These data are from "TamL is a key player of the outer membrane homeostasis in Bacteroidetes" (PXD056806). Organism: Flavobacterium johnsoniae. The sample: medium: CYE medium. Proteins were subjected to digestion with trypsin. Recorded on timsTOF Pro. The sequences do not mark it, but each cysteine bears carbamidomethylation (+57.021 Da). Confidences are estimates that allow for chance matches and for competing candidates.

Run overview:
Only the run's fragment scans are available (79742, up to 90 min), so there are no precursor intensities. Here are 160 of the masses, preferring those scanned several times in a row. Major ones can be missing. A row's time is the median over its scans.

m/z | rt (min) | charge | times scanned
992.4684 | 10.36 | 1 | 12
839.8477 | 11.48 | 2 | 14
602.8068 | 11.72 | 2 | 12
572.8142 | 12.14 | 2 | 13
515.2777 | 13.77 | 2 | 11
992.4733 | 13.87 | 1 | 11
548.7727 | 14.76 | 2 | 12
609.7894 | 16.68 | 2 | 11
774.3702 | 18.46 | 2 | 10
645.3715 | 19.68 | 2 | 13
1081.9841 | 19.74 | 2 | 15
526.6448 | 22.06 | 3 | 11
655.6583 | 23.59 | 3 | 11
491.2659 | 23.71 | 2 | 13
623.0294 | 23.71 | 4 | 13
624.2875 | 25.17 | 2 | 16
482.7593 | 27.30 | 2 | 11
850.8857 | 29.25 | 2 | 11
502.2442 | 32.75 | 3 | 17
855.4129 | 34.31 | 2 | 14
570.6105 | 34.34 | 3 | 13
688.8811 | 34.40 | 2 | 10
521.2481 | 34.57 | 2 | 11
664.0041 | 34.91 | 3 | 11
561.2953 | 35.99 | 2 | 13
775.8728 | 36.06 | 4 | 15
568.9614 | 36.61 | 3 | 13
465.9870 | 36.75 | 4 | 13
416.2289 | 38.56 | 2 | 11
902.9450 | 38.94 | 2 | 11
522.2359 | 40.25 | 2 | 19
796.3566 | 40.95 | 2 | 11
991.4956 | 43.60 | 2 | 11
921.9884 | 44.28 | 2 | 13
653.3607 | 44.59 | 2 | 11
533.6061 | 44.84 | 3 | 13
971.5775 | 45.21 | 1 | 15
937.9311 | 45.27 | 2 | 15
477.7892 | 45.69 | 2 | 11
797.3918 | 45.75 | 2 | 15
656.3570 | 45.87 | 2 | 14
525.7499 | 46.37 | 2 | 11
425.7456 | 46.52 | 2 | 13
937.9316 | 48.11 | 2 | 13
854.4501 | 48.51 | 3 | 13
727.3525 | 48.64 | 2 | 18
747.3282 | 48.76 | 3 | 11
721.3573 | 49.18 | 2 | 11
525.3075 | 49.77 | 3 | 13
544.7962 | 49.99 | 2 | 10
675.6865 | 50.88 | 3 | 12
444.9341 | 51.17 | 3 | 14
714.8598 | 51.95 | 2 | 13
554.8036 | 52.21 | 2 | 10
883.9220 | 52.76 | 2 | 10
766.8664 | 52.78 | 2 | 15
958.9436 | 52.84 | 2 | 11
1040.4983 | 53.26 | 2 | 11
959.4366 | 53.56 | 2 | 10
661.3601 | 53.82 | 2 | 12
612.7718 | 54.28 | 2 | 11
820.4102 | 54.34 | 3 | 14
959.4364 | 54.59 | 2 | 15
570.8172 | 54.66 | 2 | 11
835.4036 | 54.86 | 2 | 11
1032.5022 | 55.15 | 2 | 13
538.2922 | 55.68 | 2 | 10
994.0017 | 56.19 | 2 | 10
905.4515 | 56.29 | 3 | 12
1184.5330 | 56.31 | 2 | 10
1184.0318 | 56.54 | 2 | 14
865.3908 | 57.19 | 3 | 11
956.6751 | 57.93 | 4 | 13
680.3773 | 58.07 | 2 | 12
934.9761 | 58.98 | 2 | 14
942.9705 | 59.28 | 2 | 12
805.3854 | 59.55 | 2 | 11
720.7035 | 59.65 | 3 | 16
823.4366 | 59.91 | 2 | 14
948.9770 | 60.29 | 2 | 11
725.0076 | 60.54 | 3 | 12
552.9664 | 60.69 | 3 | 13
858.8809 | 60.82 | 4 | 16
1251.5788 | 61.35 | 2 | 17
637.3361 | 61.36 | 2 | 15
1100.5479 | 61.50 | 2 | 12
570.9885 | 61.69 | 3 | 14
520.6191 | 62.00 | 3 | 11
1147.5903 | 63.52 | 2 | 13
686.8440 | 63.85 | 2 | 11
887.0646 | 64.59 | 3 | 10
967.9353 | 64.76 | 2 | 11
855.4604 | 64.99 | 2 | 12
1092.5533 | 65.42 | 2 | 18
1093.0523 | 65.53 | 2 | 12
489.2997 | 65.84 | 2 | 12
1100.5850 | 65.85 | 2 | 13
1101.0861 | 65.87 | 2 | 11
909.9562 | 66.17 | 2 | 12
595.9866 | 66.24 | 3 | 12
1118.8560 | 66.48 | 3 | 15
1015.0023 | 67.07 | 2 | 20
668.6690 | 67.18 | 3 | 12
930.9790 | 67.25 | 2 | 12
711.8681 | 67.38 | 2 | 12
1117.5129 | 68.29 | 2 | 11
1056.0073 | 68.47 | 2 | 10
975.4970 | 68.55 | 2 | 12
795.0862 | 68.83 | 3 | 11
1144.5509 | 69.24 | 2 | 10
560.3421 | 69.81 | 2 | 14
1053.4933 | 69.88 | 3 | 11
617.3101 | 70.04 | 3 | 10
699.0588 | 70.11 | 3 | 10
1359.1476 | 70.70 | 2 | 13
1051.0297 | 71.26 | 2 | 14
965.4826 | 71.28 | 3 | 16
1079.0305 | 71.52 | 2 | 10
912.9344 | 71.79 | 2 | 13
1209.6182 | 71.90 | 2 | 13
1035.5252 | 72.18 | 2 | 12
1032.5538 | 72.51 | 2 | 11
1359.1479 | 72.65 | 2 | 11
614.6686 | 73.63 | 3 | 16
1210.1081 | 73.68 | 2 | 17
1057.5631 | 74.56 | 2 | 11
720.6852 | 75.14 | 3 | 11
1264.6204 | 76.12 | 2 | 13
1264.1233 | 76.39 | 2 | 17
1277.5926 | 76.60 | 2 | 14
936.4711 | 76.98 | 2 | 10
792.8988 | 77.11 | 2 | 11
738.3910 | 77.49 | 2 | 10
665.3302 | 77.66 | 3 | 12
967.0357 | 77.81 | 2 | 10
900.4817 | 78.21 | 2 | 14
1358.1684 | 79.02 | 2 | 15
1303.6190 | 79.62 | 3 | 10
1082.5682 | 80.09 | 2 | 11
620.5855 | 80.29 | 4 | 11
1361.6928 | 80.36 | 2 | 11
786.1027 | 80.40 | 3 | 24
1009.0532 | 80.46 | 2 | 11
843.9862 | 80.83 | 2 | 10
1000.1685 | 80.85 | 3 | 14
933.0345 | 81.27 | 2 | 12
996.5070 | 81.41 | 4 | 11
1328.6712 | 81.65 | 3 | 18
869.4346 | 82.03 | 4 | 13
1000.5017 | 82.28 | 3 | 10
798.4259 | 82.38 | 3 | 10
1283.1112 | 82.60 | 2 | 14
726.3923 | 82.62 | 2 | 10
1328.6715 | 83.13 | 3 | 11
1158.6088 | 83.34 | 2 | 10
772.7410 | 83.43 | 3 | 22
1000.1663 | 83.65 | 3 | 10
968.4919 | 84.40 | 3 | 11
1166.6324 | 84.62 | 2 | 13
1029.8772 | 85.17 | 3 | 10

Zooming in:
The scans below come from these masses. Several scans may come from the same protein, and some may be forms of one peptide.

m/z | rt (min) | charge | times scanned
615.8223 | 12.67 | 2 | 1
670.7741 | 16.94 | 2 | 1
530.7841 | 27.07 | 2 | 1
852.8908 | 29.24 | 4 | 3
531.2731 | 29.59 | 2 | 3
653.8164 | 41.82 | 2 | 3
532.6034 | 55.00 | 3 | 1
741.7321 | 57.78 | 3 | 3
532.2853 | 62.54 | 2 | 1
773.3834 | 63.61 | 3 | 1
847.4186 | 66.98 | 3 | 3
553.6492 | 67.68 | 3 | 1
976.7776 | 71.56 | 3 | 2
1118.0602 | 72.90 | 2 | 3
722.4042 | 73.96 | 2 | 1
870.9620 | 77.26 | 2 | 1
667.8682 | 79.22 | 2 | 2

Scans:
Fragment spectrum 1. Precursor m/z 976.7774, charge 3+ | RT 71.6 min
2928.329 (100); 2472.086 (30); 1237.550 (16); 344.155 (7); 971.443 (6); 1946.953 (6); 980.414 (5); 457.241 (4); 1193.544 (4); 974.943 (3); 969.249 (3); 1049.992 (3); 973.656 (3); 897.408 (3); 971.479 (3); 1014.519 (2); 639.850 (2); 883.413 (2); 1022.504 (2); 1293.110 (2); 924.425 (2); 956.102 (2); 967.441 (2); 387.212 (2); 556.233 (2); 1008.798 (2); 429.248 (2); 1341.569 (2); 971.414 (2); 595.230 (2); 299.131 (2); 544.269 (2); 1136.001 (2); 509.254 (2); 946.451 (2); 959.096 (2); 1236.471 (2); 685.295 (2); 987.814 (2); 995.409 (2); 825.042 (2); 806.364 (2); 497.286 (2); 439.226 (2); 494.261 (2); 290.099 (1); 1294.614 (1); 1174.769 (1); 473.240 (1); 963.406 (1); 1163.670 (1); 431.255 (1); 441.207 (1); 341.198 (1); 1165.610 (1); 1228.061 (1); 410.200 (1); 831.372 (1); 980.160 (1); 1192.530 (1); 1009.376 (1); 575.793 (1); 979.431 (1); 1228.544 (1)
Peptide call: ASANISDSSFGGAGGGEQADYGYLLHMPR, tentative, 60%; none of these, tentative, 40%
Peak identities:
2928.329 (100) [precursor]; 2472.086 (30) [y24]; 1237.550 (16) [?]; 344.155 (7) [b4]; 971.443 (6) [?]; 1946.953 (6) [?]; 980.414 (5) [b10]; 457.241 (4) [b5]; 1193.544 (4) [?]; 974.943 (3) [y19(2+)]; 969.249 (3) [?]; 1049.992 (3) [?]; 973.656 (3) [?]; 897.408 (3) [?]; 971.479 (3) [?]; 1014.519 (2) [?]; 639.850 (2) [?]; 883.413 (2) [?]; 1022.504 (2) [?]; 1293.110 (2) [y25(2+)]; 924.425 (2) [?]; 956.102 (2) [?]; 967.441 (2) [?]; 387.212 (2) [?]; 556.233 (2) [?]; 1008.798 (2) [?]; 429.248 (2) [?]; 1341.569 (2) [?]; 971.414 (2) [?]; 595.230 (2) [?]; 299.131 (2) [?]; 544.269 (2) [b6]; 1136.001 (2) [?]; 509.254 (2) [?]; 946.451 (2) [y18(2+)]; 959.096 (2) [?]; 1236.471 (2) [?]; 685.295 (2) [?]; 987.814 (2) [?]; 995.409 (2) [?]; 825.042 (2) [?]; 806.364 (2) [?]; 497.286 (2) [?]; 439.226 (2) [b5-18]; 494.261 (2) [?]; 290.099 (1) [int(SDS)]; 1294.614 (1) [?]; 1174.769 (1) [?]; 473.240 (1) [?]; 963.406 (1) [b10-17]; 1163.670 (1) [?]; 431.255 (1) [?]; 441.207 (1) [?]; 341.198 (1) [?]; 1165.610 (1) [?]; 1228.061 (1) [?]; 410.200 (1) [?]; 831.372 (1) [?]; 980.160 (1) [?]; 1192.530 (1) [?]; 1009.376 (1) [?]; 575.793 (1) [?]; 979.431 (1) [?]; 1228.544 (1) [?]

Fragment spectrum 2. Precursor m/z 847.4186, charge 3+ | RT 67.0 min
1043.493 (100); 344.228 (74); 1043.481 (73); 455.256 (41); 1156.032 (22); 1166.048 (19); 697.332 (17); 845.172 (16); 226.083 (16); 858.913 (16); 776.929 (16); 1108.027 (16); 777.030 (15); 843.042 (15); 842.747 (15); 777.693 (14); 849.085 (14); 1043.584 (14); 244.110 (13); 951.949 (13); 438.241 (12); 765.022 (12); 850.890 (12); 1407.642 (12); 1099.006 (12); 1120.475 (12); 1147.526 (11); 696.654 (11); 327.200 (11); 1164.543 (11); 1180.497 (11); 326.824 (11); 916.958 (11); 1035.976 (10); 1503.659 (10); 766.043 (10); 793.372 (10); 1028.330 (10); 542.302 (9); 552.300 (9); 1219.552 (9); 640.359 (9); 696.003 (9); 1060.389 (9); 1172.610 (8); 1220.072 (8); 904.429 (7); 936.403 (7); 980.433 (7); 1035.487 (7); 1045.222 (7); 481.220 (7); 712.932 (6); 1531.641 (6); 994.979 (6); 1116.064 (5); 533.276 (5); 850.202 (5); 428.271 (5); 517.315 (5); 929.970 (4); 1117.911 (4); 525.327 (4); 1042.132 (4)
Peptide call: LVNQPSANPVNYNNLMTHWEAK, good, 90%
Peak identities:
1043.493 (100) [y18(2+)]; 344.228 (74) [?]; 1043.481 (73) [?]; 455.256 (41) [b4]; 1156.032 (22) [y20-17(2+)]; 1166.048 (19) [?]; 697.332 (17) [?]; 845.172 (16) [?]; 226.083 (16) [?]; 858.913 (16) [y14(2+)]; 776.929 (16) [?]; 1108.027 (16) [?]; 777.030 (15) [?]; 843.042 (15) [?]; 842.747 (15) [?]; 777.693 (14) [?]; 849.085 (14) [?]; 1043.584 (14) [?]; 244.110 (13) [?]; 951.949 (13) [?]; 438.241 (12) [b4-17]; 765.022 (12) [?]; 850.890 (12) [?]; 1407.642 (12) [?]; 1099.006 (12) [y19-17(2+)]; 1120.475 (12) [?]; 1147.526 (11) [?]; 696.654 (11) [?]; 327.200 (11) [b3]; 1164.543 (11) [y20(2+)]; 1180.497 (11) [?]; 326.824 (11) [?]; 916.958 (11) [?]; 1035.976 (10) [?]; 1503.659 (10) [y12-17]; 766.043 (10) [?]; 793.372 (10) [?]; 1028.330 (10) [?]; 542.302 (9) [?]; 552.300 (9) [?]; 1219.552 (9) [?]; 640.359 (9) [?]; 696.003 (9) [?]; 1060.389 (9) [?]; 1172.610 (8) [?]; 1220.072 (8) [?]; 904.429 (7) [?]; 936.403 (7) [?]; 980.433 (7) [?]; 1035.487 (7) [?]; 1045.222 (7) [?]; 481.220 (7) [?]; 712.932 (6) [?]; 1531.641 (6) [?]; 994.979 (6) [y17(2+)]; 1116.064 (5) [?]; 533.276 (5) [y4]; 850.202 (5) [?]; 428.271 (5) [?]; 517.315 (5) [?]; 929.970 (4) [?]; 1117.911 (4) [?]; 525.327 (4) [?]; 1042.132 (4) [?]

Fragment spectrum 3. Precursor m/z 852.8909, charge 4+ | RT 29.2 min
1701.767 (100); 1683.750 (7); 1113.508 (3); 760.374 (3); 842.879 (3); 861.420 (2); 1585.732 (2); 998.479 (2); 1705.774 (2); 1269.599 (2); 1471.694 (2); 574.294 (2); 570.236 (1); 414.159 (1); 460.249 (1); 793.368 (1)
Peptide call: no reliable match

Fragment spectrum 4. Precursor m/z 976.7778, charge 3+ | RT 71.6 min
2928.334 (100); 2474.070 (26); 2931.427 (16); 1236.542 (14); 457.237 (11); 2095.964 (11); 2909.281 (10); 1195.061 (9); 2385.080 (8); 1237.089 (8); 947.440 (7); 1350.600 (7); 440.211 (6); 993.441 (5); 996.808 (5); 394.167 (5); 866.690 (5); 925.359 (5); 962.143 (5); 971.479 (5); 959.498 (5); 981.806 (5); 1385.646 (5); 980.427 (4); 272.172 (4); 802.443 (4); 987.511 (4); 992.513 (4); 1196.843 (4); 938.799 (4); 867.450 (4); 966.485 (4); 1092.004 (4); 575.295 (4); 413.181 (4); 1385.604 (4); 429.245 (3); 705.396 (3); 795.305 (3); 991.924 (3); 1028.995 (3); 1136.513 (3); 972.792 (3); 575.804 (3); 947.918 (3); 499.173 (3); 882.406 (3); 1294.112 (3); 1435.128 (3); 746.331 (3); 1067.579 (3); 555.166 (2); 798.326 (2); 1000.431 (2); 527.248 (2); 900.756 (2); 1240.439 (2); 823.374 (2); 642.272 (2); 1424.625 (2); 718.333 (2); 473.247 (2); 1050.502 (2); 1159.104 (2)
Peptide call: ASANISDSSFGGAGGGEQADYGYLLHMPR, good, 90%
Peak identities:
2928.334 (100) [precursor]; 2474.070 (26) [?]; 2931.427 (16) [?]; 1236.542 (14) [y24(2+)]; 457.237 (11) [b5]; 2095.964 (11) [y20]; 2909.281 (10) [?]; 1195.061 (9) [?]; 2385.080 (8) [y23]; 1237.089 (8) [?]; 947.440 (7) [?]; 1350.600 (7) [?]; 440.211 (6) [b5-17]; 993.441 (5) [?]; 996.808 (5) [?]; 394.167 (5) [?]; 866.690 (5) [?]; 925.359 (5) [?]; 962.143 (5) [?]; 971.479 (5) [?]; 959.498 (5) [?]; 981.806 (5) [?]; 1385.646 (5) [y27(2+)]; 980.427 (4) [b10]; 272.172 (4) [y2]; 802.443 (4) [?]; 987.511 (4) [?]; 992.513 (4) [?]; 1196.843 (4) [?]; 938.799 (4) [?]; 867.450 (4) [?]; 966.485 (4) [?]; 1092.004 (4) [y21(2+)]; 575.295 (4) [y9(2+)]; 413.181 (4) [?]; 1385.604 (4) [?]; 429.245 (3) [a5]; 705.396 (3) [?]; 795.305 (3) [?]; 991.924 (3) [?]; 1028.995 (3) [?]; 1136.513 (3) [?]; 972.792 (3) [?]; 575.804 (3) [?]; 947.918 (3) [?]; 499.173 (3) [?]; 882.406 (3) [y16(2+)]; 1294.112 (3) [?]; 1435.128 (3) [?]; 746.331 (3) [b8]; 1067.579 (3) [?]; 555.166 (2) [?]; 798.326 (2) [?]; 1000.431 (2) [?]; 527.248 (2) [b6-17]; 900.756 (2) [?]; 1240.439 (2) [?]; 823.374 (2) [?]; 642.272 (2) [b7-17]; 1424.625 (2) [?]; 718.333 (2) [a8]; 473.247 (2) [?]; 1050.502 (2) [?]; 1159.104 (2) [?]

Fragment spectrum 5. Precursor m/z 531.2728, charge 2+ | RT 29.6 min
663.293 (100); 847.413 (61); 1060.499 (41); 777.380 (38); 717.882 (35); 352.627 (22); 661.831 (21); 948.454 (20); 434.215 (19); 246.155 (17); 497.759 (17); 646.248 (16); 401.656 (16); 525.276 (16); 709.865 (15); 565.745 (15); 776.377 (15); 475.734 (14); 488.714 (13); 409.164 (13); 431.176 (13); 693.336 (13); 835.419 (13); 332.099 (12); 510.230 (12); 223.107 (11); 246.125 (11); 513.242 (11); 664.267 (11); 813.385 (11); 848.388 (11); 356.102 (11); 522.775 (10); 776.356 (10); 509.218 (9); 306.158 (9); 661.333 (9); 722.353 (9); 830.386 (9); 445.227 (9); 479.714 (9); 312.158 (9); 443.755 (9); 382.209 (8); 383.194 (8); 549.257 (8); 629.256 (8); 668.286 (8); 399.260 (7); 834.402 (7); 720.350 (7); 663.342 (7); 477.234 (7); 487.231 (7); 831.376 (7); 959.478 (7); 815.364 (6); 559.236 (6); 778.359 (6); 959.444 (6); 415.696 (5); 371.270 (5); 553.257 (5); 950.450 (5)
Peptide call: LTALNN[Deamidated]GMAR, good, 90%; LTALN[Deamidated]NGMAR, speculative, 5%
Peak identities (best match):
663.293 (100) [y6]; 847.413 (61) [y8]; 1060.499 (41) [?]; 777.380 (38) [?]; 717.882 (35) [?]; 352.627 (22) [?]; 661.831 (21) [?]; 948.454 (20) [y9]; 434.215 (19) [y4]; 246.155 (17) [y2]; 497.759 (17) [?]; 646.248 (16) [?]; 401.656 (16) [?]; 525.276 (16) [?]; 709.865 (15) [?]; 565.745 (15) [?]; 776.377 (15) [y7]; 475.734 (14) [?]; 488.714 (13) [?]; 409.164 (13) [?]; 431.176 (13) [?]; 693.336 (13) [?]; 835.419 (13) [?]; 332.099 (12) [?]; 510.230 (12) [?]; 223.107 (11) [?]; 246.125 (11) [?]; 513.242 (11) [?]; 664.267 (11) [?]; 813.385 (11) [?]; 848.388 (11) [?]; 356.102 (11) [?]; 522.775 (10) [?]; 776.356 (10) [?]; 509.218 (9) [?]; 306.158 (9) [?]; 661.333 (9) [?]; 722.353 (9) [?]; 830.386 (9) [y8-17]; 445.227 (9) [?]; 479.714 (9) [?]; 312.158 (9) [?]; 443.755 (9) [?]; 382.209 (8) [?]; 383.194 (8) [?]; 549.257 (8) [?]; 629.256 (8) [?]; 668.286 (8) [?]; 399.260 (7) [b4]; 834.402 (7) [?]; 720.350 (7) [?]; 663.342 (7) [?]; 477.234 (7) [?]; 487.231 (7) [?]; 831.376 (7) [?]; 959.478 (7) [?]; 815.364 (6) [?]; 559.236 (6) [?]; 778.359 (6) [?]; 959.444 (6) [?]; 415.696 (5) [y8-17(2+)]; 371.270 (5) [?]; 553.257 (5) [?]; 950.450 (5) [?]

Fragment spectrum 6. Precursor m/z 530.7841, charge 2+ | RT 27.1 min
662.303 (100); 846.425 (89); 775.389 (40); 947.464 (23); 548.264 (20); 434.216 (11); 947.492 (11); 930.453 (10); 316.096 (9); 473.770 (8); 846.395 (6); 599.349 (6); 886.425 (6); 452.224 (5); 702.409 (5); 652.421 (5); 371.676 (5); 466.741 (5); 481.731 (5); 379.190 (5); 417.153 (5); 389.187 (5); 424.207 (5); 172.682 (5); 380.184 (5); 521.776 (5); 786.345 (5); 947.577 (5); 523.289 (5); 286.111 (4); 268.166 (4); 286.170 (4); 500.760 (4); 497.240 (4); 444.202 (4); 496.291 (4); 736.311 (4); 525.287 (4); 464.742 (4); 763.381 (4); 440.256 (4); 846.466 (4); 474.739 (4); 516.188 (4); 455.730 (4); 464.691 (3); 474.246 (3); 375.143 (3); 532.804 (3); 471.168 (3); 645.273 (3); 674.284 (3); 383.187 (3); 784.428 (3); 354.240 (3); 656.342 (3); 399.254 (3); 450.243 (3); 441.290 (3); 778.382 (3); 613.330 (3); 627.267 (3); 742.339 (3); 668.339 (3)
Against scan 5, the neutral mass is about 0.98 Da lighter. The peaks in common include scan 5's b4 and y4. Moved by the same mass: scan 5's y6 to 662.303, y7 to 775.389, y8 to 846.425, y9 to 947.464.
Peptide call: LTALNNGMAR, firm, 99%
Peak identities:
662.303 (100) [y6]; 846.425 (89) [y8]; 775.389 (40) [y7]; 947.464 (23) [y9]; 548.264 (20) [y5]; 434.216 (11) [y4]; 947.492 (11) [?]; 930.453 (10) [y9-17]; 316.096 (9) [?]; 473.770 (8) [?]; 846.395 (6) [?]; 599.349 (6) [?]; 886.425 (6) [?]; 452.224 (5) [?]; 702.409 (5) [?]; 652.421 (5) [?]; 371.676 (5) [?]; 466.741 (5) [?]; 481.731 (5) [?]; 379.190 (5) [?]; 417.153 (5) [int(NNGM)]; 389.187 (5) [?]; 424.207 (5) [?]; 172.682 (5) [?]; 380.184 (5) [?]; 521.776 (5) [precursor-18(2+)]; 786.345 (5) [?]; 947.577 (5) [?]; 523.289 (5) [?]; 286.111 (4) [?]; 268.166 (4) [b3-18]; 286.170 (4) [?]; 500.760 (4) [?]; 497.240 (4) [?]; 444.202 (4) [?]; 496.291 (4) [?]; 736.311 (4) [?]; 525.287 (4) [?]; 464.742 (4) [?]; 763.381 (4) [?]; 440.256 (4) [?]; 846.466 (4) [?]; 474.739 (4) [?]; 516.188 (4) [?]; 455.730 (4) [?]; 464.691 (3) [?]; 474.246 (3) [y9(2+)]; 375.143 (3) [?]; 532.804 (3) [?]; 471.168 (3) [?]; 645.273 (3) [y6-17]; 674.284 (3) [?]; 383.187 (3) [?]; 784.428 (3) [?]; 354.240 (3) [?]; 656.342 (3) [?]; 399.254 (3) [b4]; 450.243 (3) [?]; 441.290 (3) [?]; 778.382 (3) [?]; 613.330 (3) [?]; 627.267 (3) [?]; 742.339 (3) [?]; 668.339 (3) [?]

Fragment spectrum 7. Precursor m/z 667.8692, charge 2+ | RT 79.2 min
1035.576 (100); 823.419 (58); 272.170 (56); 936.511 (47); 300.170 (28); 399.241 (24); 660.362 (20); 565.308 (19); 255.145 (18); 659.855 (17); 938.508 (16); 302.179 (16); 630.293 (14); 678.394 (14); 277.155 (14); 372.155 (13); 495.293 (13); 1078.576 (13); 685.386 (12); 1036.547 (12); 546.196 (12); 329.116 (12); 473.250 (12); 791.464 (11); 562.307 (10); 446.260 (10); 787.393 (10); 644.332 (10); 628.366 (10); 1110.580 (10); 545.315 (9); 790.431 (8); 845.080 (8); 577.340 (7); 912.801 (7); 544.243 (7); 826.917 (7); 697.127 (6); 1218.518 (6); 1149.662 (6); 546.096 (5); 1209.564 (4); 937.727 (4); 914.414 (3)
Peptide call: WLVLYDVIADK, firm, 99%
Peak identities:
1035.576 (100) [y9]; 823.419 (58) [y7]; 272.170 (56) [?]; 936.511 (47) [y8]; 300.170 (28) [b2]; 399.241 (24) [b3]; 660.362 (20) [y6]; 565.308 (19) [?]; 255.145 (18) [?]; 659.855 (17) [?]; 938.508 (16) [?]; 302.179 (16) [?]; 630.293 (14) [?]; 678.394 (14) [?]; 277.155 (14) [int(LY)]; 372.155 (13) [?]; 495.293 (13) [?]; 1078.576 (13) [?]; 685.386 (12) [?]; 1036.547 (12) [?]; 546.196 (12) [?]; 329.116 (12) [?]; 473.250 (12) [?]; 791.464 (11) [?]; 562.307 (10) [?]; 446.260 (10) [y4]; 787.393 (10) [?]; 644.332 (10) [?]; 628.366 (10) [?]; 1110.580 (10) [?]; 545.315 (9) [?]; 790.431 (8) [?]; 845.080 (8) [?]; 577.340 (7) [?]; 912.801 (7) [?]; 544.243 (7) [?]; 826.917 (7) [?]; 697.127 (6) [?]; 1218.518 (6) [?]; 1149.662 (6) [?]; 546.096 (5) [?]; 1209.564 (4) [?]; 937.727 (4) [?]; 914.414 (3) [?]

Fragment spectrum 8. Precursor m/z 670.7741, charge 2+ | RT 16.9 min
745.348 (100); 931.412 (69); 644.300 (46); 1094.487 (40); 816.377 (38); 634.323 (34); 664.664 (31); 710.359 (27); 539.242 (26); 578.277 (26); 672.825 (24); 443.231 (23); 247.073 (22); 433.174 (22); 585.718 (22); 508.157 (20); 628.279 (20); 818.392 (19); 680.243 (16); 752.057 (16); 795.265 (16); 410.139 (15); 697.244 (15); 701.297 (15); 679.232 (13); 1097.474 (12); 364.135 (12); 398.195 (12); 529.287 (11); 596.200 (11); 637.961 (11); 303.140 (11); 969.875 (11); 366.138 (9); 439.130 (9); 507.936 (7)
Peptide call: DMYDATDNPNGK, good, 90%
Peak identities:
745.348 (100) [y7]; 931.412 (69) [y9]; 644.300 (46) [y6]; 1094.487 (40) [y10]; 816.377 (38) [y8]; 634.323 (34) [?]; 664.664 (31) [?]; 710.359 (27) [?]; 539.242 (26) [?]; 578.277 (26) [?]; 672.825 (24) [?]; 443.231 (23) [?]; 247.073 (22) [b2]; 433.174 (22) [?]; 585.718 (22) [?]; 508.157 (20) [?]; 628.279 (20) [?]; 818.392 (19) [?]; 680.243 (16) [?]; 752.057 (16) [?]; 795.265 (16) [?]; 410.139 (15) [b3]; 697.244 (15) [b6]; 701.297 (15) [?]; 679.232 (13) [b6-18]; 1097.474 (12) [?]; 364.135 (12) [?]; 398.195 (12) [?]; 529.287 (11) [?]; 596.200 (11) [b5]; 637.961 (11) [?]; 303.140 (11) [?]; 969.875 (11) [?]; 366.138 (9) [?]; 439.130 (9) [?]; 507.936 (7) [?]

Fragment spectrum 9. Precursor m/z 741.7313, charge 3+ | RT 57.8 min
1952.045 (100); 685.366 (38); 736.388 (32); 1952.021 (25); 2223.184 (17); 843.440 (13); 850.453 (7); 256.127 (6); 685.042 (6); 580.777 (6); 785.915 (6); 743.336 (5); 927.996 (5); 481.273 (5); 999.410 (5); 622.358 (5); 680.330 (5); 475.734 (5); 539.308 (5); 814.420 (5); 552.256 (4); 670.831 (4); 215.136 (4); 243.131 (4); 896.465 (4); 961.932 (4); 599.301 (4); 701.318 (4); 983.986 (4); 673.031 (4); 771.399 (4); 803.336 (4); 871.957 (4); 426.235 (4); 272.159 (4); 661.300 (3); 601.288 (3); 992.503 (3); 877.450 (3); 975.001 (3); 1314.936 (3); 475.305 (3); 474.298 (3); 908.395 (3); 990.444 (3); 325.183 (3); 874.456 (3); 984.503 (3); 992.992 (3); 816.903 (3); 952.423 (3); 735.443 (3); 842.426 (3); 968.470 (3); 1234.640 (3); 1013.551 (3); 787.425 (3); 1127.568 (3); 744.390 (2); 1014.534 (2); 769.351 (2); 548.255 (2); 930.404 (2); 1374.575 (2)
Peptide call: GLTPGLNVSGGSGRPGVGADVSIR, good, 90%
Peak identities:
1952.045 (100) [?]; 685.366 (38) [?]; 736.388 (32) [y16(2+)]; 1952.021 (25) [y21]; 2223.184 (17) [precursor]; 843.440 (13) [?]; 850.453 (7) [?]; 256.127 (6) [?]; 685.042 (6) [?]; 580.777 (6) [?]; 785.915 (6) [y17(2+)]; 743.336 (5) [?]; 927.996 (5) [y20(2+)]; 481.273 (5) [?]; 999.410 (5) [?]; 622.358 (5) [?]; 680.330 (5) [?]; 475.734 (5) [?]; 539.308 (5) [b6]; 814.420 (5) [?]; 552.256 (4) [?]; 670.831 (4) [?]; 215.136 (4) [?]; 243.131 (4) [?]; 896.465 (4) [b10]; 961.932 (4) [?]; 599.301 (4) [?]; 701.318 (4) [?]; 983.986 (4) [?]; 673.031 (4) [?]; 771.399 (4) [?]; 803.336 (4) [?]; 871.957 (4) [?]; 426.235 (4) [b5]; 272.159 (4) [b3]; 661.300 (3) [?]; 601.288 (3) [?]; 992.503 (3) [?]; 877.450 (3) [?]; 975.001 (3) [?]; 1314.936 (3) [?]; 475.305 (3) [?]; 474.298 (3) [y4]; 908.395 (3) [?]; 990.444 (3) [?]; 325.183 (3) [?]; 874.456 (3) [?]; 984.503 (3) [?]; 992.992 (3) [?]; 816.903 (3) [?]; 952.423 (3) [?]; 735.443 (3) [?]; 842.426 (3) [?]; 968.470 (3) [?]; 1234.640 (3) [?]; 1013.551 (3) [?]; 787.425 (3) [?]; 1127.568 (3) [?]; 744.390 (2) [?]; 1014.534 (2) [?]; 769.351 (2) [?]; 548.255 (2) [?]; 930.404 (2) [?]; 1374.575 (2) [?]

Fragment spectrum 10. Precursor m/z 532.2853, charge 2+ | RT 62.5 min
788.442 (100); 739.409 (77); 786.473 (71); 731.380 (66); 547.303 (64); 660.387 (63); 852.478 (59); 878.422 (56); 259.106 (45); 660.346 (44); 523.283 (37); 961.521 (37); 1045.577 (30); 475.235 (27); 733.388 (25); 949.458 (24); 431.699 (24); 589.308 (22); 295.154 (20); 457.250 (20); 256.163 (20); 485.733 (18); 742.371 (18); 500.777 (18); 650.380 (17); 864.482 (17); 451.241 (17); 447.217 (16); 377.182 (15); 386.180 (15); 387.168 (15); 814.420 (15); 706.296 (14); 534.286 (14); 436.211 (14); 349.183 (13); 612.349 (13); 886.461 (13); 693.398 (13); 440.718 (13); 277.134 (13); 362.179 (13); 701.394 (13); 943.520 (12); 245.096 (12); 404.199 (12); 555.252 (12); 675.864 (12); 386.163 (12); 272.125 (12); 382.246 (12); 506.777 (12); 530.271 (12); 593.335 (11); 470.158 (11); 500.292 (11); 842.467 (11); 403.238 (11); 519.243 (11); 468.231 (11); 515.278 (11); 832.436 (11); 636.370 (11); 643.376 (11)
Peptide call: QFQILQMR, good, 85%; none of these, speculative, 15%
Peak identities:
788.442 (100) [y6]; 739.409 (77) [?]; 786.473 (71) [?]; 731.380 (66) [?]; 547.303 (64) [y4]; 660.387 (63) [y5]; 852.478 (59) [?]; 878.422 (56) [?]; 259.106 (45) [b2-17]; 660.346 (44) [?]; 523.283 (37) [precursor-18(2+)]; 961.521 (37) [?]; 1045.577 (30) [?]; 475.235 (27) [?]; 733.388 (25) [?]; 949.458 (24) [?]; 431.699 (24) [?]; 589.308 (22) [?]; 295.154 (20) [?]; 457.250 (20) [?]; 256.163 (20) [?]; 485.733 (18) [?]; 742.371 (18) [?]; 500.777 (18) [?]; 650.380 (17) [?]; 864.482 (17) [?]; 451.241 (17) [?]; 447.217 (16) [?]; 377.182 (15) [?]; 386.180 (15) [b3-18]; 387.168 (15) [b3-17]; 814.420 (15) [?]; 706.296 (14) [?]; 534.286 (14) [?]; 436.211 (14) [?]; 349.183 (13) [?]; 612.349 (13) [b5-18]; 886.461 (13) [?]; 693.398 (13) [?]; 440.718 (13) [?]; 277.134 (13) [?]; 362.179 (13) [?]; 701.394 (13) [?]; 943.520 (12) [?]; 245.096 (12) [?]; 404.199 (12) [b3]; 555.252 (12) [?]; 675.864 (12) [?]; 386.163 (12) [?]; 272.125 (12) [?]; 382.246 (12) [?]; 506.777 (12) [?]; 530.271 (12) [y4-17]; 593.335 (11) [?]; 470.158 (11) [?]; 500.292 (11) [?]; 842.467 (11) [?]; 403.238 (11) [?]; 519.243 (11) [?]; 468.231 (11) [?]; 515.278 (11) [?]; 832.436 (11) [?]; 636.370 (11) [?]; 643.376 (11) [?]

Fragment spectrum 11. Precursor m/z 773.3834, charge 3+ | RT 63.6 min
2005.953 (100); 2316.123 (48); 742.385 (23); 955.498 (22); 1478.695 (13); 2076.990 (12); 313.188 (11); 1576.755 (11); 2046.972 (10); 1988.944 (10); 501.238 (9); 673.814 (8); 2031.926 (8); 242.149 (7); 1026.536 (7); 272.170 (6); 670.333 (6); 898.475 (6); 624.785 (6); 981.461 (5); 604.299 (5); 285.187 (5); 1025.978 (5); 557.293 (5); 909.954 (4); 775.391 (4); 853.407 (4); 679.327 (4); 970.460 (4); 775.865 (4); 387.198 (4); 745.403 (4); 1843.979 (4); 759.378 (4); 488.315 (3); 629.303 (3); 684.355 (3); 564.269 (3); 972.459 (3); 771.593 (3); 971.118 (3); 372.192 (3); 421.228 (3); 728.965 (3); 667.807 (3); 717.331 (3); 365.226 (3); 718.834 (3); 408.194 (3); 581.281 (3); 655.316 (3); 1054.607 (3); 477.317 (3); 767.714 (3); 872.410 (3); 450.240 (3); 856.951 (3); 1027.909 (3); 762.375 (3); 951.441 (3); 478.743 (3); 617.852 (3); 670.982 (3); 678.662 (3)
Peptide call: no confident match

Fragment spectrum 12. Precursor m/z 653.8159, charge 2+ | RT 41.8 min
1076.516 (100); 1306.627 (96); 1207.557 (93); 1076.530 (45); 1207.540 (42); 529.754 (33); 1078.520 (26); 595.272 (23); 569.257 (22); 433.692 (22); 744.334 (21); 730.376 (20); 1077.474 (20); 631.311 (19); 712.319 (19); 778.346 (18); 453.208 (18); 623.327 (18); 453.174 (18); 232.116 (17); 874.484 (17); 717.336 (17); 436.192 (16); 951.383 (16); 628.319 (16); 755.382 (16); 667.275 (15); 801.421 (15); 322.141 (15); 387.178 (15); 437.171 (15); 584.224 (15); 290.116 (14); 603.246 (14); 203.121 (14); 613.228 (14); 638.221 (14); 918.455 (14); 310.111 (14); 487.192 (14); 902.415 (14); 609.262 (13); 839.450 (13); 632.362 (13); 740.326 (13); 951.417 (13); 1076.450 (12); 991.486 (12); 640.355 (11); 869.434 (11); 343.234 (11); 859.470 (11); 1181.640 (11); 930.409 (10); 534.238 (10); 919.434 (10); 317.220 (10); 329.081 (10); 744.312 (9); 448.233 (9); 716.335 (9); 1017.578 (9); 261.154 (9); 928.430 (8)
Peptide call: VMSAYDHGIWK, firm, 99%
Peak identities:
1076.516 (100) [y9]; 1306.627 (96) [precursor]; 1207.557 (93) [y10]; 1076.530 (45) [?]; 1207.540 (42) [?]; 529.754 (33) [y9-18(2+)]; 1078.520 (26) [?]; 595.272 (23) [y10-18(2+)]; 569.257 (22) [?]; 433.692 (22) [?]; 744.334 (21) [?]; 730.376 (20) [?]; 1077.474 (20) [?]; 631.311 (19) [?]; 712.319 (19) [?]; 778.346 (18) [?]; 453.208 (18) [?]; 623.327 (18) [y5-17]; 453.174 (18) [?]; 232.116 (17) [?]; 874.484 (17) [?]; 717.336 (17) [?]; 436.192 (16) [?]; 951.383 (16) [?]; 628.319 (16) [?]; 755.382 (16) [y6]; 667.275 (15) [b6]; 801.421 (15) [?]; 322.141 (15) [int(SAY)]; 387.178 (15) [?]; 437.171 (15) [?]; 584.224 (15) [?]; 290.116 (14) [int(MSA)]; 603.246 (14) [?]; 203.121 (14) [a2]; 613.228 (14) [?]; 638.221 (14) [?]; 918.455 (14) [y7]; 310.111 (14) [?]; 487.192 (14) [int(AYDH)]; 902.415 (14) [?]; 609.262 (13) [?]; 839.450 (13) [?]; 632.362 (13) [?]; 740.326 (13) [?]; 951.417 (13) [?]; 1076.450 (12) [?]; 991.486 (12) [?]; 640.355 (11) [y5]; 869.434 (11) [?]; 343.234 (11) [?]; 859.470 (11) [?]; 1181.640 (11) [?]; 930.409 (10) [?]; 534.238 (10) [b5-18]; 919.434 (10) [?]; 317.220 (10) [?]; 329.081 (10) [?]; 744.312 (9) [?]; 448.233 (9) [?]; 716.335 (9) [?]; 1017.578 (9) [?]; 261.154 (9) [?]; 928.430 (8) [?]

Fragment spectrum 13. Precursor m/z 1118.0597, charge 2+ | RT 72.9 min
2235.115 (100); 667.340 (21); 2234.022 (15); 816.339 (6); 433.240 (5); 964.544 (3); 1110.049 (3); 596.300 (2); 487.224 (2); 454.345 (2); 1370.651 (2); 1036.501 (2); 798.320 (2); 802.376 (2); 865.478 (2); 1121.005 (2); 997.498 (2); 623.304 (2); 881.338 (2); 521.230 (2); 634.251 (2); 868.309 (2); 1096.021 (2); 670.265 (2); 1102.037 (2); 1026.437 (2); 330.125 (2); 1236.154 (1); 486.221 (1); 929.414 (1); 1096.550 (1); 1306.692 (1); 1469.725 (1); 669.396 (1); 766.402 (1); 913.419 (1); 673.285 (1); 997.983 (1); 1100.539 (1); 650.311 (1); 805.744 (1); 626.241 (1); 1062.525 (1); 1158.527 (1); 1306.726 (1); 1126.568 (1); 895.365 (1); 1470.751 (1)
Peptide call: LQEDSNELNDIVVVAYGTQK, firm, 99%
Peak identities:
2235.115 (100) [precursor]; 667.340 (21) [y6]; 2234.022 (15) [?]; 816.339 (6) [b7]; 433.240 (5) [y4]; 964.544 (3) [y9]; 1110.049 (3) [?]; 596.300 (2) [y5]; 487.224 (2) [?]; 454.345 (2) [?]; 1370.651 (2) [b12]; 1036.501 (2) [?]; 798.320 (2) [b7-18]; 802.376 (2) [?]; 865.478 (2) [y8]; 1121.005 (2) [?]; 997.498 (2) [y18(2+)]; 623.304 (2) [?]; 881.338 (2) [?]; 521.230 (2) [?]; 634.251 (2) [?]; 868.309 (2) [?]; 1096.021 (2) [?]; 670.265 (2) [b6-17]; 1102.037 (2) [?]; 1026.437 (2) [b9-17]; 330.125 (2) [?]; 1236.154 (1) [?]; 486.221 (1) [b4]; 929.414 (1) [b8]; 1096.550 (1) [?]; 1306.692 (1) [y12]; 1469.725 (1) [b13]; 669.396 (1) [?]; 766.402 (1) [y7]; 913.419 (1) [?]; 673.285 (1) [?]; 997.983 (1) [?]; 1100.539 (1) [?]; 650.311 (1) [y6-17]; 805.744 (1) [?]; 626.241 (1) [?]; 1062.525 (1) [?]; 1158.527 (1) [?]; 1306.726 (1) [?]; 1126.568 (1) [?]; 895.365 (1) [?]; 1470.751 (1) [?]

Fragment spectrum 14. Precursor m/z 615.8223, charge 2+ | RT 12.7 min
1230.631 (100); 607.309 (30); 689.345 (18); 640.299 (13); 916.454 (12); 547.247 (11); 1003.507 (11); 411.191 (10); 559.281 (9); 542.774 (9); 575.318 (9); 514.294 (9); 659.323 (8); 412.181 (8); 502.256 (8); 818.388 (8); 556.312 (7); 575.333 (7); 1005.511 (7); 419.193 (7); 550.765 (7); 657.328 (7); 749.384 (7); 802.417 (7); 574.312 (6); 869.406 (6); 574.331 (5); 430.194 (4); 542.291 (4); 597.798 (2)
Peptide call: LNSNLDPDKSK, firm, 99%
Peak identities:
1230.631 (100) [precursor]; 607.309 (30) [precursor-17(2+)]; 689.345 (18) [y6]; 640.299 (13) [b6-17]; 916.454 (12) [?]; 547.247 (11) [?]; 1003.507 (11) [y9]; 411.191 (10) [b4-18]; 559.281 (9) [y10(2+)]; 542.774 (9) [b10(2+)]; 575.318 (9) [?]; 514.294 (9) [?]; 659.323 (8) [?]; 412.181 (8) [b4-17]; 502.256 (8) [y9(2+)]; 818.388 (8) [?]; 556.312 (7) [y5-18]; 575.333 (7) [?]; 1005.511 (7) [?]; 419.193 (7) [?]; 550.765 (7) [y10-17(2+)]; 657.328 (7) [b6]; 749.384 (7) [?]; 802.417 (7) [y7]; 574.312 (6) [y5]; 869.406 (6) [b8]; 574.331 (5) [?]; 430.194 (4) [int(SNLD)]; 542.291 (4) [b5]; 597.798 (2) [?]

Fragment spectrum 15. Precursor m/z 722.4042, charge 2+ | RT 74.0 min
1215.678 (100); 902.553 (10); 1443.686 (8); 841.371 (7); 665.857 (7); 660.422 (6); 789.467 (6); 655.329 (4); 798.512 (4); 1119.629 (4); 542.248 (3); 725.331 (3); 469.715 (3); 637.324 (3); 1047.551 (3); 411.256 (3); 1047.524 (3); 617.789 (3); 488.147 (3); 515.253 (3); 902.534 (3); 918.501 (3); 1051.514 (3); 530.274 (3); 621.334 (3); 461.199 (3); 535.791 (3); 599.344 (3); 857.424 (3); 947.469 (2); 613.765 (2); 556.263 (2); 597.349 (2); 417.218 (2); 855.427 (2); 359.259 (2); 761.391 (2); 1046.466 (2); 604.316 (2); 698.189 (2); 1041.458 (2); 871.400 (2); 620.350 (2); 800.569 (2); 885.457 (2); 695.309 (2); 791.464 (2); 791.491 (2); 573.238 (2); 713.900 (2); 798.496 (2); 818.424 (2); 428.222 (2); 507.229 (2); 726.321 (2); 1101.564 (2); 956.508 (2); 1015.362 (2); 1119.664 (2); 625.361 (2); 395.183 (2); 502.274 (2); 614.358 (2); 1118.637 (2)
Peptide call: LDPSEIESITVLK, firm, 99%
Peak identities:
1215.678 (100) [y11]; 902.553 (10) [y8]; 1443.686 (8) [?]; 841.371 (7) [?]; 665.857 (7) [y12(2+)]; 660.422 (6) [y6]; 789.467 (6) [y7]; 655.329 (4) [b6]; 798.512 (4) [?]; 1119.629 (4) [?]; 542.248 (3) [b5]; 725.331 (3) [?]; 469.715 (3) [?]; 637.324 (3) [b6-18]; 1047.551 (3) [?]; 411.256 (3) [?]; 1047.524 (3) [?]; 617.789 (3) [?]; 488.147 (3) [?]; 515.253 (3) [?]; 902.534 (3) [?]; 918.501 (3) [?]; 1051.514 (3) [?]; 530.274 (3) [?]; 621.334 (3) [?]; 461.199 (3) [?]; 535.791 (3) [?]; 599.344 (3) [y11-18(2+)]; 857.424 (3) [?]; 947.469 (2) [?]; 613.765 (2) [?]; 556.263 (2) [int(PSEIE)]; 597.349 (2) [?]; 417.218 (2) [?]; 855.427 (2) [?]; 359.259 (2) [y3]; 761.391 (2) [?]; 1046.466 (2) [?]; 604.316 (2) [?]; 698.189 (2) [?]; 1041.458 (2) [?]; 871.400 (2) [b8]; 620.350 (2) [?]; 800.569 (2) [?]; 885.457 (2) [?]; 695.309 (2) [?]; 791.464 (2) [?]; 791.491 (2) [?]; 573.238 (2) [?]; 713.900 (2) [?]; 798.496 (2) [?]; 818.424 (2) [?]; 428.222 (2) [?]; 507.229 (2) [?]; 726.321 (2) [?]; 1101.564 (2) [?]; 956.508 (2) [?]; 1015.362 (2) [?]; 1119.664 (2) [?]; 625.361 (2) [?]; 395.183 (2) [?]; 502.274 (2) [?]; 614.358 (2) [?]; 1118.637 (2) [y10]

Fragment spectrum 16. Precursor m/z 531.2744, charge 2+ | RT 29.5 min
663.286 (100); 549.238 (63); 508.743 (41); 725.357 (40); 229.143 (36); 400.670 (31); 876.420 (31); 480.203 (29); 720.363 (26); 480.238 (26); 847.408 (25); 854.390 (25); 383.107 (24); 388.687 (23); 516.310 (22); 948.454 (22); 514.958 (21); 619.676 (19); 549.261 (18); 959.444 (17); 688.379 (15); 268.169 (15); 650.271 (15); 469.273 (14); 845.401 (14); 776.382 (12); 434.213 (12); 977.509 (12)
Same precursor as scan 5 and at about the same time. The peaks in common include that scan's y4, y6, y7, y8 and y9.
Peptide call: LTALNN[Deamidated]GMAR, firm, 98%
Peak identities:
663.286 (100) [y6]; 549.238 (63) [y5]; 508.743 (41) [?]; 725.357 (40) [?]; 229.143 (36) [?]; 400.670 (31) [?]; 876.420 (31) [?]; 480.203 (29) [?]; 720.363 (26) [?]; 480.238 (26) [?]; 847.408 (25) [y8]; 854.390 (25) [?]; 383.107 (24) [?]; 388.687 (23) [y7(2+)]; 516.310 (22) [?]; 948.454 (22) [y9]; 514.958 (21) [?]; 619.676 (19) [?]; 549.261 (18) [?]; 959.444 (17) [?]; 688.379 (15) [?]; 268.169 (15) [b3-18]; 650.271 (15) [?]; 469.273 (14) [?]; 845.401 (14) [?]; 776.382 (12) [y7]; 434.213 (12) [y4]; 977.509 (12) [?]

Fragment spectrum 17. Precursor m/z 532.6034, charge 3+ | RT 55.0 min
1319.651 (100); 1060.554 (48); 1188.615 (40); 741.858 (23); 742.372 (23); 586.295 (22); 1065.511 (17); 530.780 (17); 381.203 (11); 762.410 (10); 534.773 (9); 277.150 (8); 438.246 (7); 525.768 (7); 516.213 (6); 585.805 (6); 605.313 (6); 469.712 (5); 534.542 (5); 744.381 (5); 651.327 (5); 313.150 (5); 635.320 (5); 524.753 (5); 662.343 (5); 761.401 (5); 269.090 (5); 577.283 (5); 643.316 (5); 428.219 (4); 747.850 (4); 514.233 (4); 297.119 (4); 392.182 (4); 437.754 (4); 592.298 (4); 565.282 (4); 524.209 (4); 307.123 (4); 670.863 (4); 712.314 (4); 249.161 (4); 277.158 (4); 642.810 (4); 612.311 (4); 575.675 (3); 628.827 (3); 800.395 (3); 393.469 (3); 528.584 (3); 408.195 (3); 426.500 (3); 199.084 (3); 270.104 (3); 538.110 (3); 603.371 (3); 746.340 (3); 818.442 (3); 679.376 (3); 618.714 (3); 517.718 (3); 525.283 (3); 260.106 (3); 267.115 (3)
Peptide call: IYMQGELPADFRR, firm, 99%
Peak identities:
1319.651 (100) [y11]; 1060.554 (48) [y9]; 1188.615 (40) [y10]; 741.858 (23) [y12(2+)]; 742.372 (23) [?]; 586.295 (22) [y10-17(2+)]; 1065.511 (17) [?]; 530.780 (17) [y9(2+)]; 381.203 (11) [y6(2+)]; 762.410 (10) [?]; 534.773 (9) [?]; 277.150 (8) [?]; 438.246 (7) [?]; 525.768 (7) [?]; 516.213 (6) [?]; 585.805 (6) [y10-18(2+)]; 605.313 (6) [?]; 469.712 (5) [?]; 534.542 (5) [?]; 744.381 (5) [y6-17]; 651.327 (5) [y11-18(2+)]; 313.150 (5) [?]; 635.320 (5) [?]; 524.753 (5) [?]; 662.343 (5) [?]; 761.401 (5) [y6]; 269.090 (5) [?]; 577.283 (5) [?]; 643.316 (5) [?]; 428.219 (4) [?]; 747.850 (4) [?]; 514.233 (4) [?]; 297.119 (4) [?]; 392.182 (4) [?]; 437.754 (4) [y7(2+)]; 592.298 (4) [?]; 565.282 (4) [?]; 524.209 (4) [?]; 307.123 (4) [?]; 670.863 (4) [?]; 712.314 (4) [?]; 249.161 (4) [a2]; 277.158 (4) [b2]; 642.810 (4) [?]; 612.311 (4) [?]; 575.675 (3) [?]; 628.827 (3) [?]; 800.395 (3) [?]; 393.469 (3) [?]; 528.584 (3) [?]; 408.195 (3) [b3]; 426.500 (3) [?]; 199.084 (3) [?]; 270.104 (3) [?]; 538.110 (3) [?]; 603.371 (3) [?]; 746.340 (3) [?]; 818.442 (3) [?]; 679.376 (3) [?]; 618.714 (3) [?]; 517.718 (3) [?]; 525.283 (3) [?]; 260.106 (3) [int(MQ)]; 267.115 (3) [?]

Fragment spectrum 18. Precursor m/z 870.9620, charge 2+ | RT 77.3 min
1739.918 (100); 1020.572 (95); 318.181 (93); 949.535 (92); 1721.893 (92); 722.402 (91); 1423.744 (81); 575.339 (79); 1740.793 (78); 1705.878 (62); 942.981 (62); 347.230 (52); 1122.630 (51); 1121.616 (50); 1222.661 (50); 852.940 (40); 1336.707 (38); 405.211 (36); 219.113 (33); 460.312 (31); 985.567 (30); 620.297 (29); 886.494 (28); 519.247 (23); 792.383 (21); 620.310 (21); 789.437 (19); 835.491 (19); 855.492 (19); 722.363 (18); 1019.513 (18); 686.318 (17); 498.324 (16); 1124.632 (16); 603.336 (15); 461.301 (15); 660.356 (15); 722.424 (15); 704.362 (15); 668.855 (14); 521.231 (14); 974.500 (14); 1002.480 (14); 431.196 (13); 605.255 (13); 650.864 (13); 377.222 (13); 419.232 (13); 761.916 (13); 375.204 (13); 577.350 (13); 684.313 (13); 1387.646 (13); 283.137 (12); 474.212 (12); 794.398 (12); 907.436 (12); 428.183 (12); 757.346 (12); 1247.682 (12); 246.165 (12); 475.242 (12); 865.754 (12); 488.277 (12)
Peptide call: AFVSNTTANLFDISLK, firm, 99%
Peak identities:
1739.918 (100) [?]; 1020.572 (95) [y9]; 318.181 (93) [b3]; 949.535 (92) [y8]; 1721.893 (92) [?]; 722.402 (91) [y6]; 1423.744 (81) [y13]; 575.339 (79) [y5]; 1740.793 (78) [?]; 1705.878 (62) [?]; 942.981 (62) [?]; 347.230 (52) [y3]; 1122.630 (51) [?]; 1121.616 (50) [y10]; 1222.661 (50) [y11]; 852.940 (40) [?]; 1336.707 (38) [y12]; 405.211 (36) [b4]; 219.113 (33) [b2]; 460.312 (31) [y4]; 985.567 (30) [?]; 620.297 (29) [?]; 886.494 (28) [?]; 519.247 (23) [b5]; 792.383 (21) [b8]; 620.310 (21) [b6]; 789.437 (19) [?]; 835.491 (19) [y7]; 855.492 (19) [?]; 722.363 (18) [?]; 1019.513 (18) [b10]; 686.318 (17) [?]; 498.324 (16) [?]; 1124.632 (16) [?]; 603.336 (15) [y11-17(2+)]; 461.301 (15) [?]; 660.356 (15) [y12-17(2+)]; 722.424 (15) [?]; 704.362 (15) [?]; 668.855 (14) [y12(2+)]; 521.231 (14) [?]; 974.500 (14) [?]; 1002.480 (14) [b10-17]; 431.196 (13) [?]; 605.255 (13) [?]; 650.864 (13) [?]; 377.222 (13) [?]; 419.232 (13) [?]; 761.916 (13) [y14(2+)]; 375.204 (13) [int(NLF)]; 577.350 (13) [?]; 684.313 (13) [?]; 1387.646 (13) [?]; 283.137 (12) [?]; 474.212 (12) [?]; 794.398 (12) [?]; 907.436 (12) [?]; 428.183 (12) [?]; 757.346 (12) [?]; 1247.682 (12) [?]; 246.165 (12) [?]; 475.242 (12) [?]; 865.754 (12) [?]; 488.277 (12) [?]

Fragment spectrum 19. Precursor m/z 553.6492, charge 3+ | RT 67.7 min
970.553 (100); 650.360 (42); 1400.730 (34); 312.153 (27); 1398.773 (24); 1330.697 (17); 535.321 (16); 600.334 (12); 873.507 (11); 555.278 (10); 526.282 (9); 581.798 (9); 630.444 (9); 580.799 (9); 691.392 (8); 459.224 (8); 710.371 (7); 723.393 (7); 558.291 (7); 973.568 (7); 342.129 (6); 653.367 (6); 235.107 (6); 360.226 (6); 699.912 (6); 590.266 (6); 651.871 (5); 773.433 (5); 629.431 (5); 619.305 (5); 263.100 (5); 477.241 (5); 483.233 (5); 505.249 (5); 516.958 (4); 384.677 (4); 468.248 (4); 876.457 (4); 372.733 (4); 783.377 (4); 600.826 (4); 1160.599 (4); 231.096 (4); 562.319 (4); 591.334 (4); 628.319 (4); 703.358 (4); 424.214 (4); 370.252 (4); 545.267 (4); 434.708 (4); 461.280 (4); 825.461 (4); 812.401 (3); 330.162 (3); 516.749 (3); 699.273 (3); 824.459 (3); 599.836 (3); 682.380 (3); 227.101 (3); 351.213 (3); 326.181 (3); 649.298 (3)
Peptide call: LFVTEVPEDLKQIK, firm, 99%
Peak identities:
970.553 (100) [y8]; 650.360 (42) [y11(2+)]; 1400.730 (34) [?]; 312.153 (27) [int(VTE-18)]; 1398.773 (24) [y12]; 1330.697 (17) [?]; 535.321 (16) [y9(2+)]; 600.334 (12) [?]; 873.507 (11) [y7]; 555.278 (10) [?]; 526.282 (9) [?]; 581.798 (9) [?]; 630.444 (9) [?]; 580.799 (9) [?]; 691.392 (8) [y12-17(2+)]; 459.224 (8) [?]; 710.371 (7) [?]; 723.393 (7) [?]; 558.291 (7) [?]; 973.568 (7) [?]; 342.129 (6) [int(PED)]; 653.367 (6) [?]; 235.107 (6) [?]; 360.226 (6) [b3]; 699.912 (6) [?]; 590.266 (6) [?]; 651.871 (5) [?]; 773.433 (5) [y13(2+)]; 629.431 (5) [y5]; 619.305 (5) [?]; 263.100 (5) [?]; 477.241 (5) [?]; 483.233 (5) [?]; 505.249 (5) [?]; 516.958 (4) [?]; 384.677 (4) [?]; 468.248 (4) [?]; 876.457 (4) [?]; 372.733 (4) [y6(2+)]; 783.377 (4) [?]; 600.826 (4) [?]; 1160.599 (4) [?]; 231.096 (4) [int(TE)]; 562.319 (4) [?]; 591.334 (4) [y10-17(2+)]; 628.319 (4) [?]; 703.358 (4) [?]; 424.214 (4) [?]; 370.252 (4) [?]; 545.267 (4) [?]; 434.708 (4) [?]; 461.280 (4) [b4]; 825.461 (4) [?]; 812.401 (3) [?]; 330.162 (3) [int(VTE)]; 516.749 (3) [?]; 699.273 (3) [?]; 824.459 (3) [?]; 599.836 (3) [y10(2+)]; 682.380 (3) [?]; 227.101 (3) [int(PE)]; 351.213 (3) [?]; 326.181 (3) [?]; 649.298 (3) [?]

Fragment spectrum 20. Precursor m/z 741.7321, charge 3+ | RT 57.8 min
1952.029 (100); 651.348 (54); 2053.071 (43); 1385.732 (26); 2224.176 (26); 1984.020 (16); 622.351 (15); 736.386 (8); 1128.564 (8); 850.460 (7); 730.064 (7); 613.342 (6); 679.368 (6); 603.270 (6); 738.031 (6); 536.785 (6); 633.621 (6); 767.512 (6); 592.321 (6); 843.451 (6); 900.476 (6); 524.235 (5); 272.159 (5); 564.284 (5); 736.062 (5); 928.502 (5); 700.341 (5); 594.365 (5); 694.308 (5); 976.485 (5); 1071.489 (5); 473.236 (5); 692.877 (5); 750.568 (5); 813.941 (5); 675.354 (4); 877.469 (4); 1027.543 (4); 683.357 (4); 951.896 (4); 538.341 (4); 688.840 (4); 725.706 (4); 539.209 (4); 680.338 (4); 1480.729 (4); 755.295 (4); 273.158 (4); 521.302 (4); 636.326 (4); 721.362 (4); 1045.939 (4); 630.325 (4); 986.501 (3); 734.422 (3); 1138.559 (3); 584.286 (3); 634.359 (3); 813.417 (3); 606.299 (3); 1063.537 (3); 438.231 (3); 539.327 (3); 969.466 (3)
The same precursor as scan 9 and at about the same time. Recurring here: that scan's b3, y16(2+) and y21.
Peptide call: GLTPGLNVSGGSGRPGVGADVSIR, good, 85%; none of these, speculative, 15%
Peak identities:
1952.029 (100) [y21]; 651.348 (54) [y21(3+)]; 2053.071 (43) [y22]; 1385.732 (26) [?]; 2224.176 (26) [?]; 1984.020 (16) [?]; 622.351 (15) [?]; 736.386 (8) [y16(2+)]; 1128.564 (8) [?]; 850.460 (7) [?]; 730.064 (7) [?]; 613.342 (6) [?]; 679.368 (6) [?]; 603.270 (6) [?]; 738.031 (6) [?]; 536.785 (6) [?]; 633.621 (6) [?]; 767.512 (6) [?]; 592.321 (6) [y12(2+)]; 843.451 (6) [?]; 900.476 (6) [?]; 524.235 (5) [?]; 272.159 (5) [b3]; 564.284 (5) [?]; 736.062 (5) [precursor-17(3+)]; 928.502 (5) [?]; 700.341 (5) [?]; 594.365 (5) [?]; 694.308 (5) [?]; 976.485 (5) [?]; 1071.489 (5) [?]; 473.236 (5) [?]; 692.877 (5) [y15(2+)]; 750.568 (5) [?]; 813.941 (5) [?]; 675.354 (4) [?]; 877.469 (4) [?]; 1027.543 (4) [?]; 683.357 (4) [?]; 951.896 (4) [?]; 538.341 (4) [?]; 688.840 (4) [?]; 725.706 (4) [?]; 539.209 (4) [?]; 680.338 (4) [?]; 1480.729 (4) [?]; 755.295 (4) [?]; 273.158 (4) [?]; 521.302 (4) [b6-18]; 636.326 (4) [b7-17]; 721.362 (4) [?]; 1045.939 (4) [?]; 630.325 (4) [?]; 986.501 (3) [?]; 734.422 (3) [b8-18]; 1138.559 (3) [?]; 584.286 (3) [?]; 634.359 (3) [?]; 813.417 (3) [?]; 606.299 (3) [?]; 1063.537 (3) [?]; 438.231 (3) [?]; 539.327 (3) [b6]; 969.466 (3) [?]

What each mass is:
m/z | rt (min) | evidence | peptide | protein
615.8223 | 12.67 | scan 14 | LNSNLDPDKSK | SusC-like TonB-dependent receptor (A5FCH0)
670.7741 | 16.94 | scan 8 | DMYDATDNPNGK | SusC-like TonB-dependent receptor (A5FCH0)
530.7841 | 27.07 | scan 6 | LTALNNGMAR | DUF4294 domain-containing protein (A0A1M5VXC2)
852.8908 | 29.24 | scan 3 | no label | -
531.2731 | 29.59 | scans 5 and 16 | LTALNN[Deamidated]GMAR | DUF4294 domain-containing protein (A0A1M5VXC2)
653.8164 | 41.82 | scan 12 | VMSAYDHGIWK | SusC-like TonB-dependent receptor (A5FCH0)
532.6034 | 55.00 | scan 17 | IYMQGELPADFRR | gldG
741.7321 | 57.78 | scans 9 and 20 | GLTPGLNVSGGSGRPGVGADVSIR | SusC-like TonB-dependent receptor (A5FCH0)
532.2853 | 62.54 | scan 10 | QFQILQMR | DUF4294 domain-containing protein (A0A1M5VXC2)
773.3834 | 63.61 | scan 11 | no label | -
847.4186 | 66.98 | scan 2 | LVNQPSANPVNYNNLMTHWEAK | DUF4294 domain-containing protein (A0A1M5VXC2)
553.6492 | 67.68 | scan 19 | LFVTEVPEDLKQIK | Histidine kinase (A0A1J7CD92)
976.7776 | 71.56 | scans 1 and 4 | ASANISDSSFGGAGGGEQADYGYLLHMPR | SusC-like TonB-dependent receptor (A5FCH0)
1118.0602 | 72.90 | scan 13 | LQEDSNELNDIVVVAYGTQK | SusC-like TonB-dependent receptor (A5FCH0)
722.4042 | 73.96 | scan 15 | LDPSEIESITVLK | SusC-like TonB-dependent receptor (A5FCH0)
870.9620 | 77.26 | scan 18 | AFVSNTTANLFDISLK | DUF4294 domain-containing protein (A0A1M5VXC2)
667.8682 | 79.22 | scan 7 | WLVLYDVIADK | SusC-like TonB-dependent receptor (A5FCH0)

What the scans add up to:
- Scans 2, 5, 6, 10, 16 and 18: 4 peptides of DUF4294 domain-containing protein (SAMN05444388_1212, A0A1M5VXC2). These scans cover residues 64-71, 86-95, 157-172 and 199-220 of its 227 residues.
- Scans 4, 7, 8, 9, 12, 13, 14, 15 and 20: 8 peptides of SusC-like TonB-dependent receptor (Fjoh_4095, A5FCH0). These scans cover residues 100-119, 149-172, 211-223, 270-280, 284-294, 392-420, 717-727 and 1019-1030 of its 1123 residues. Scan 1 may belong here too.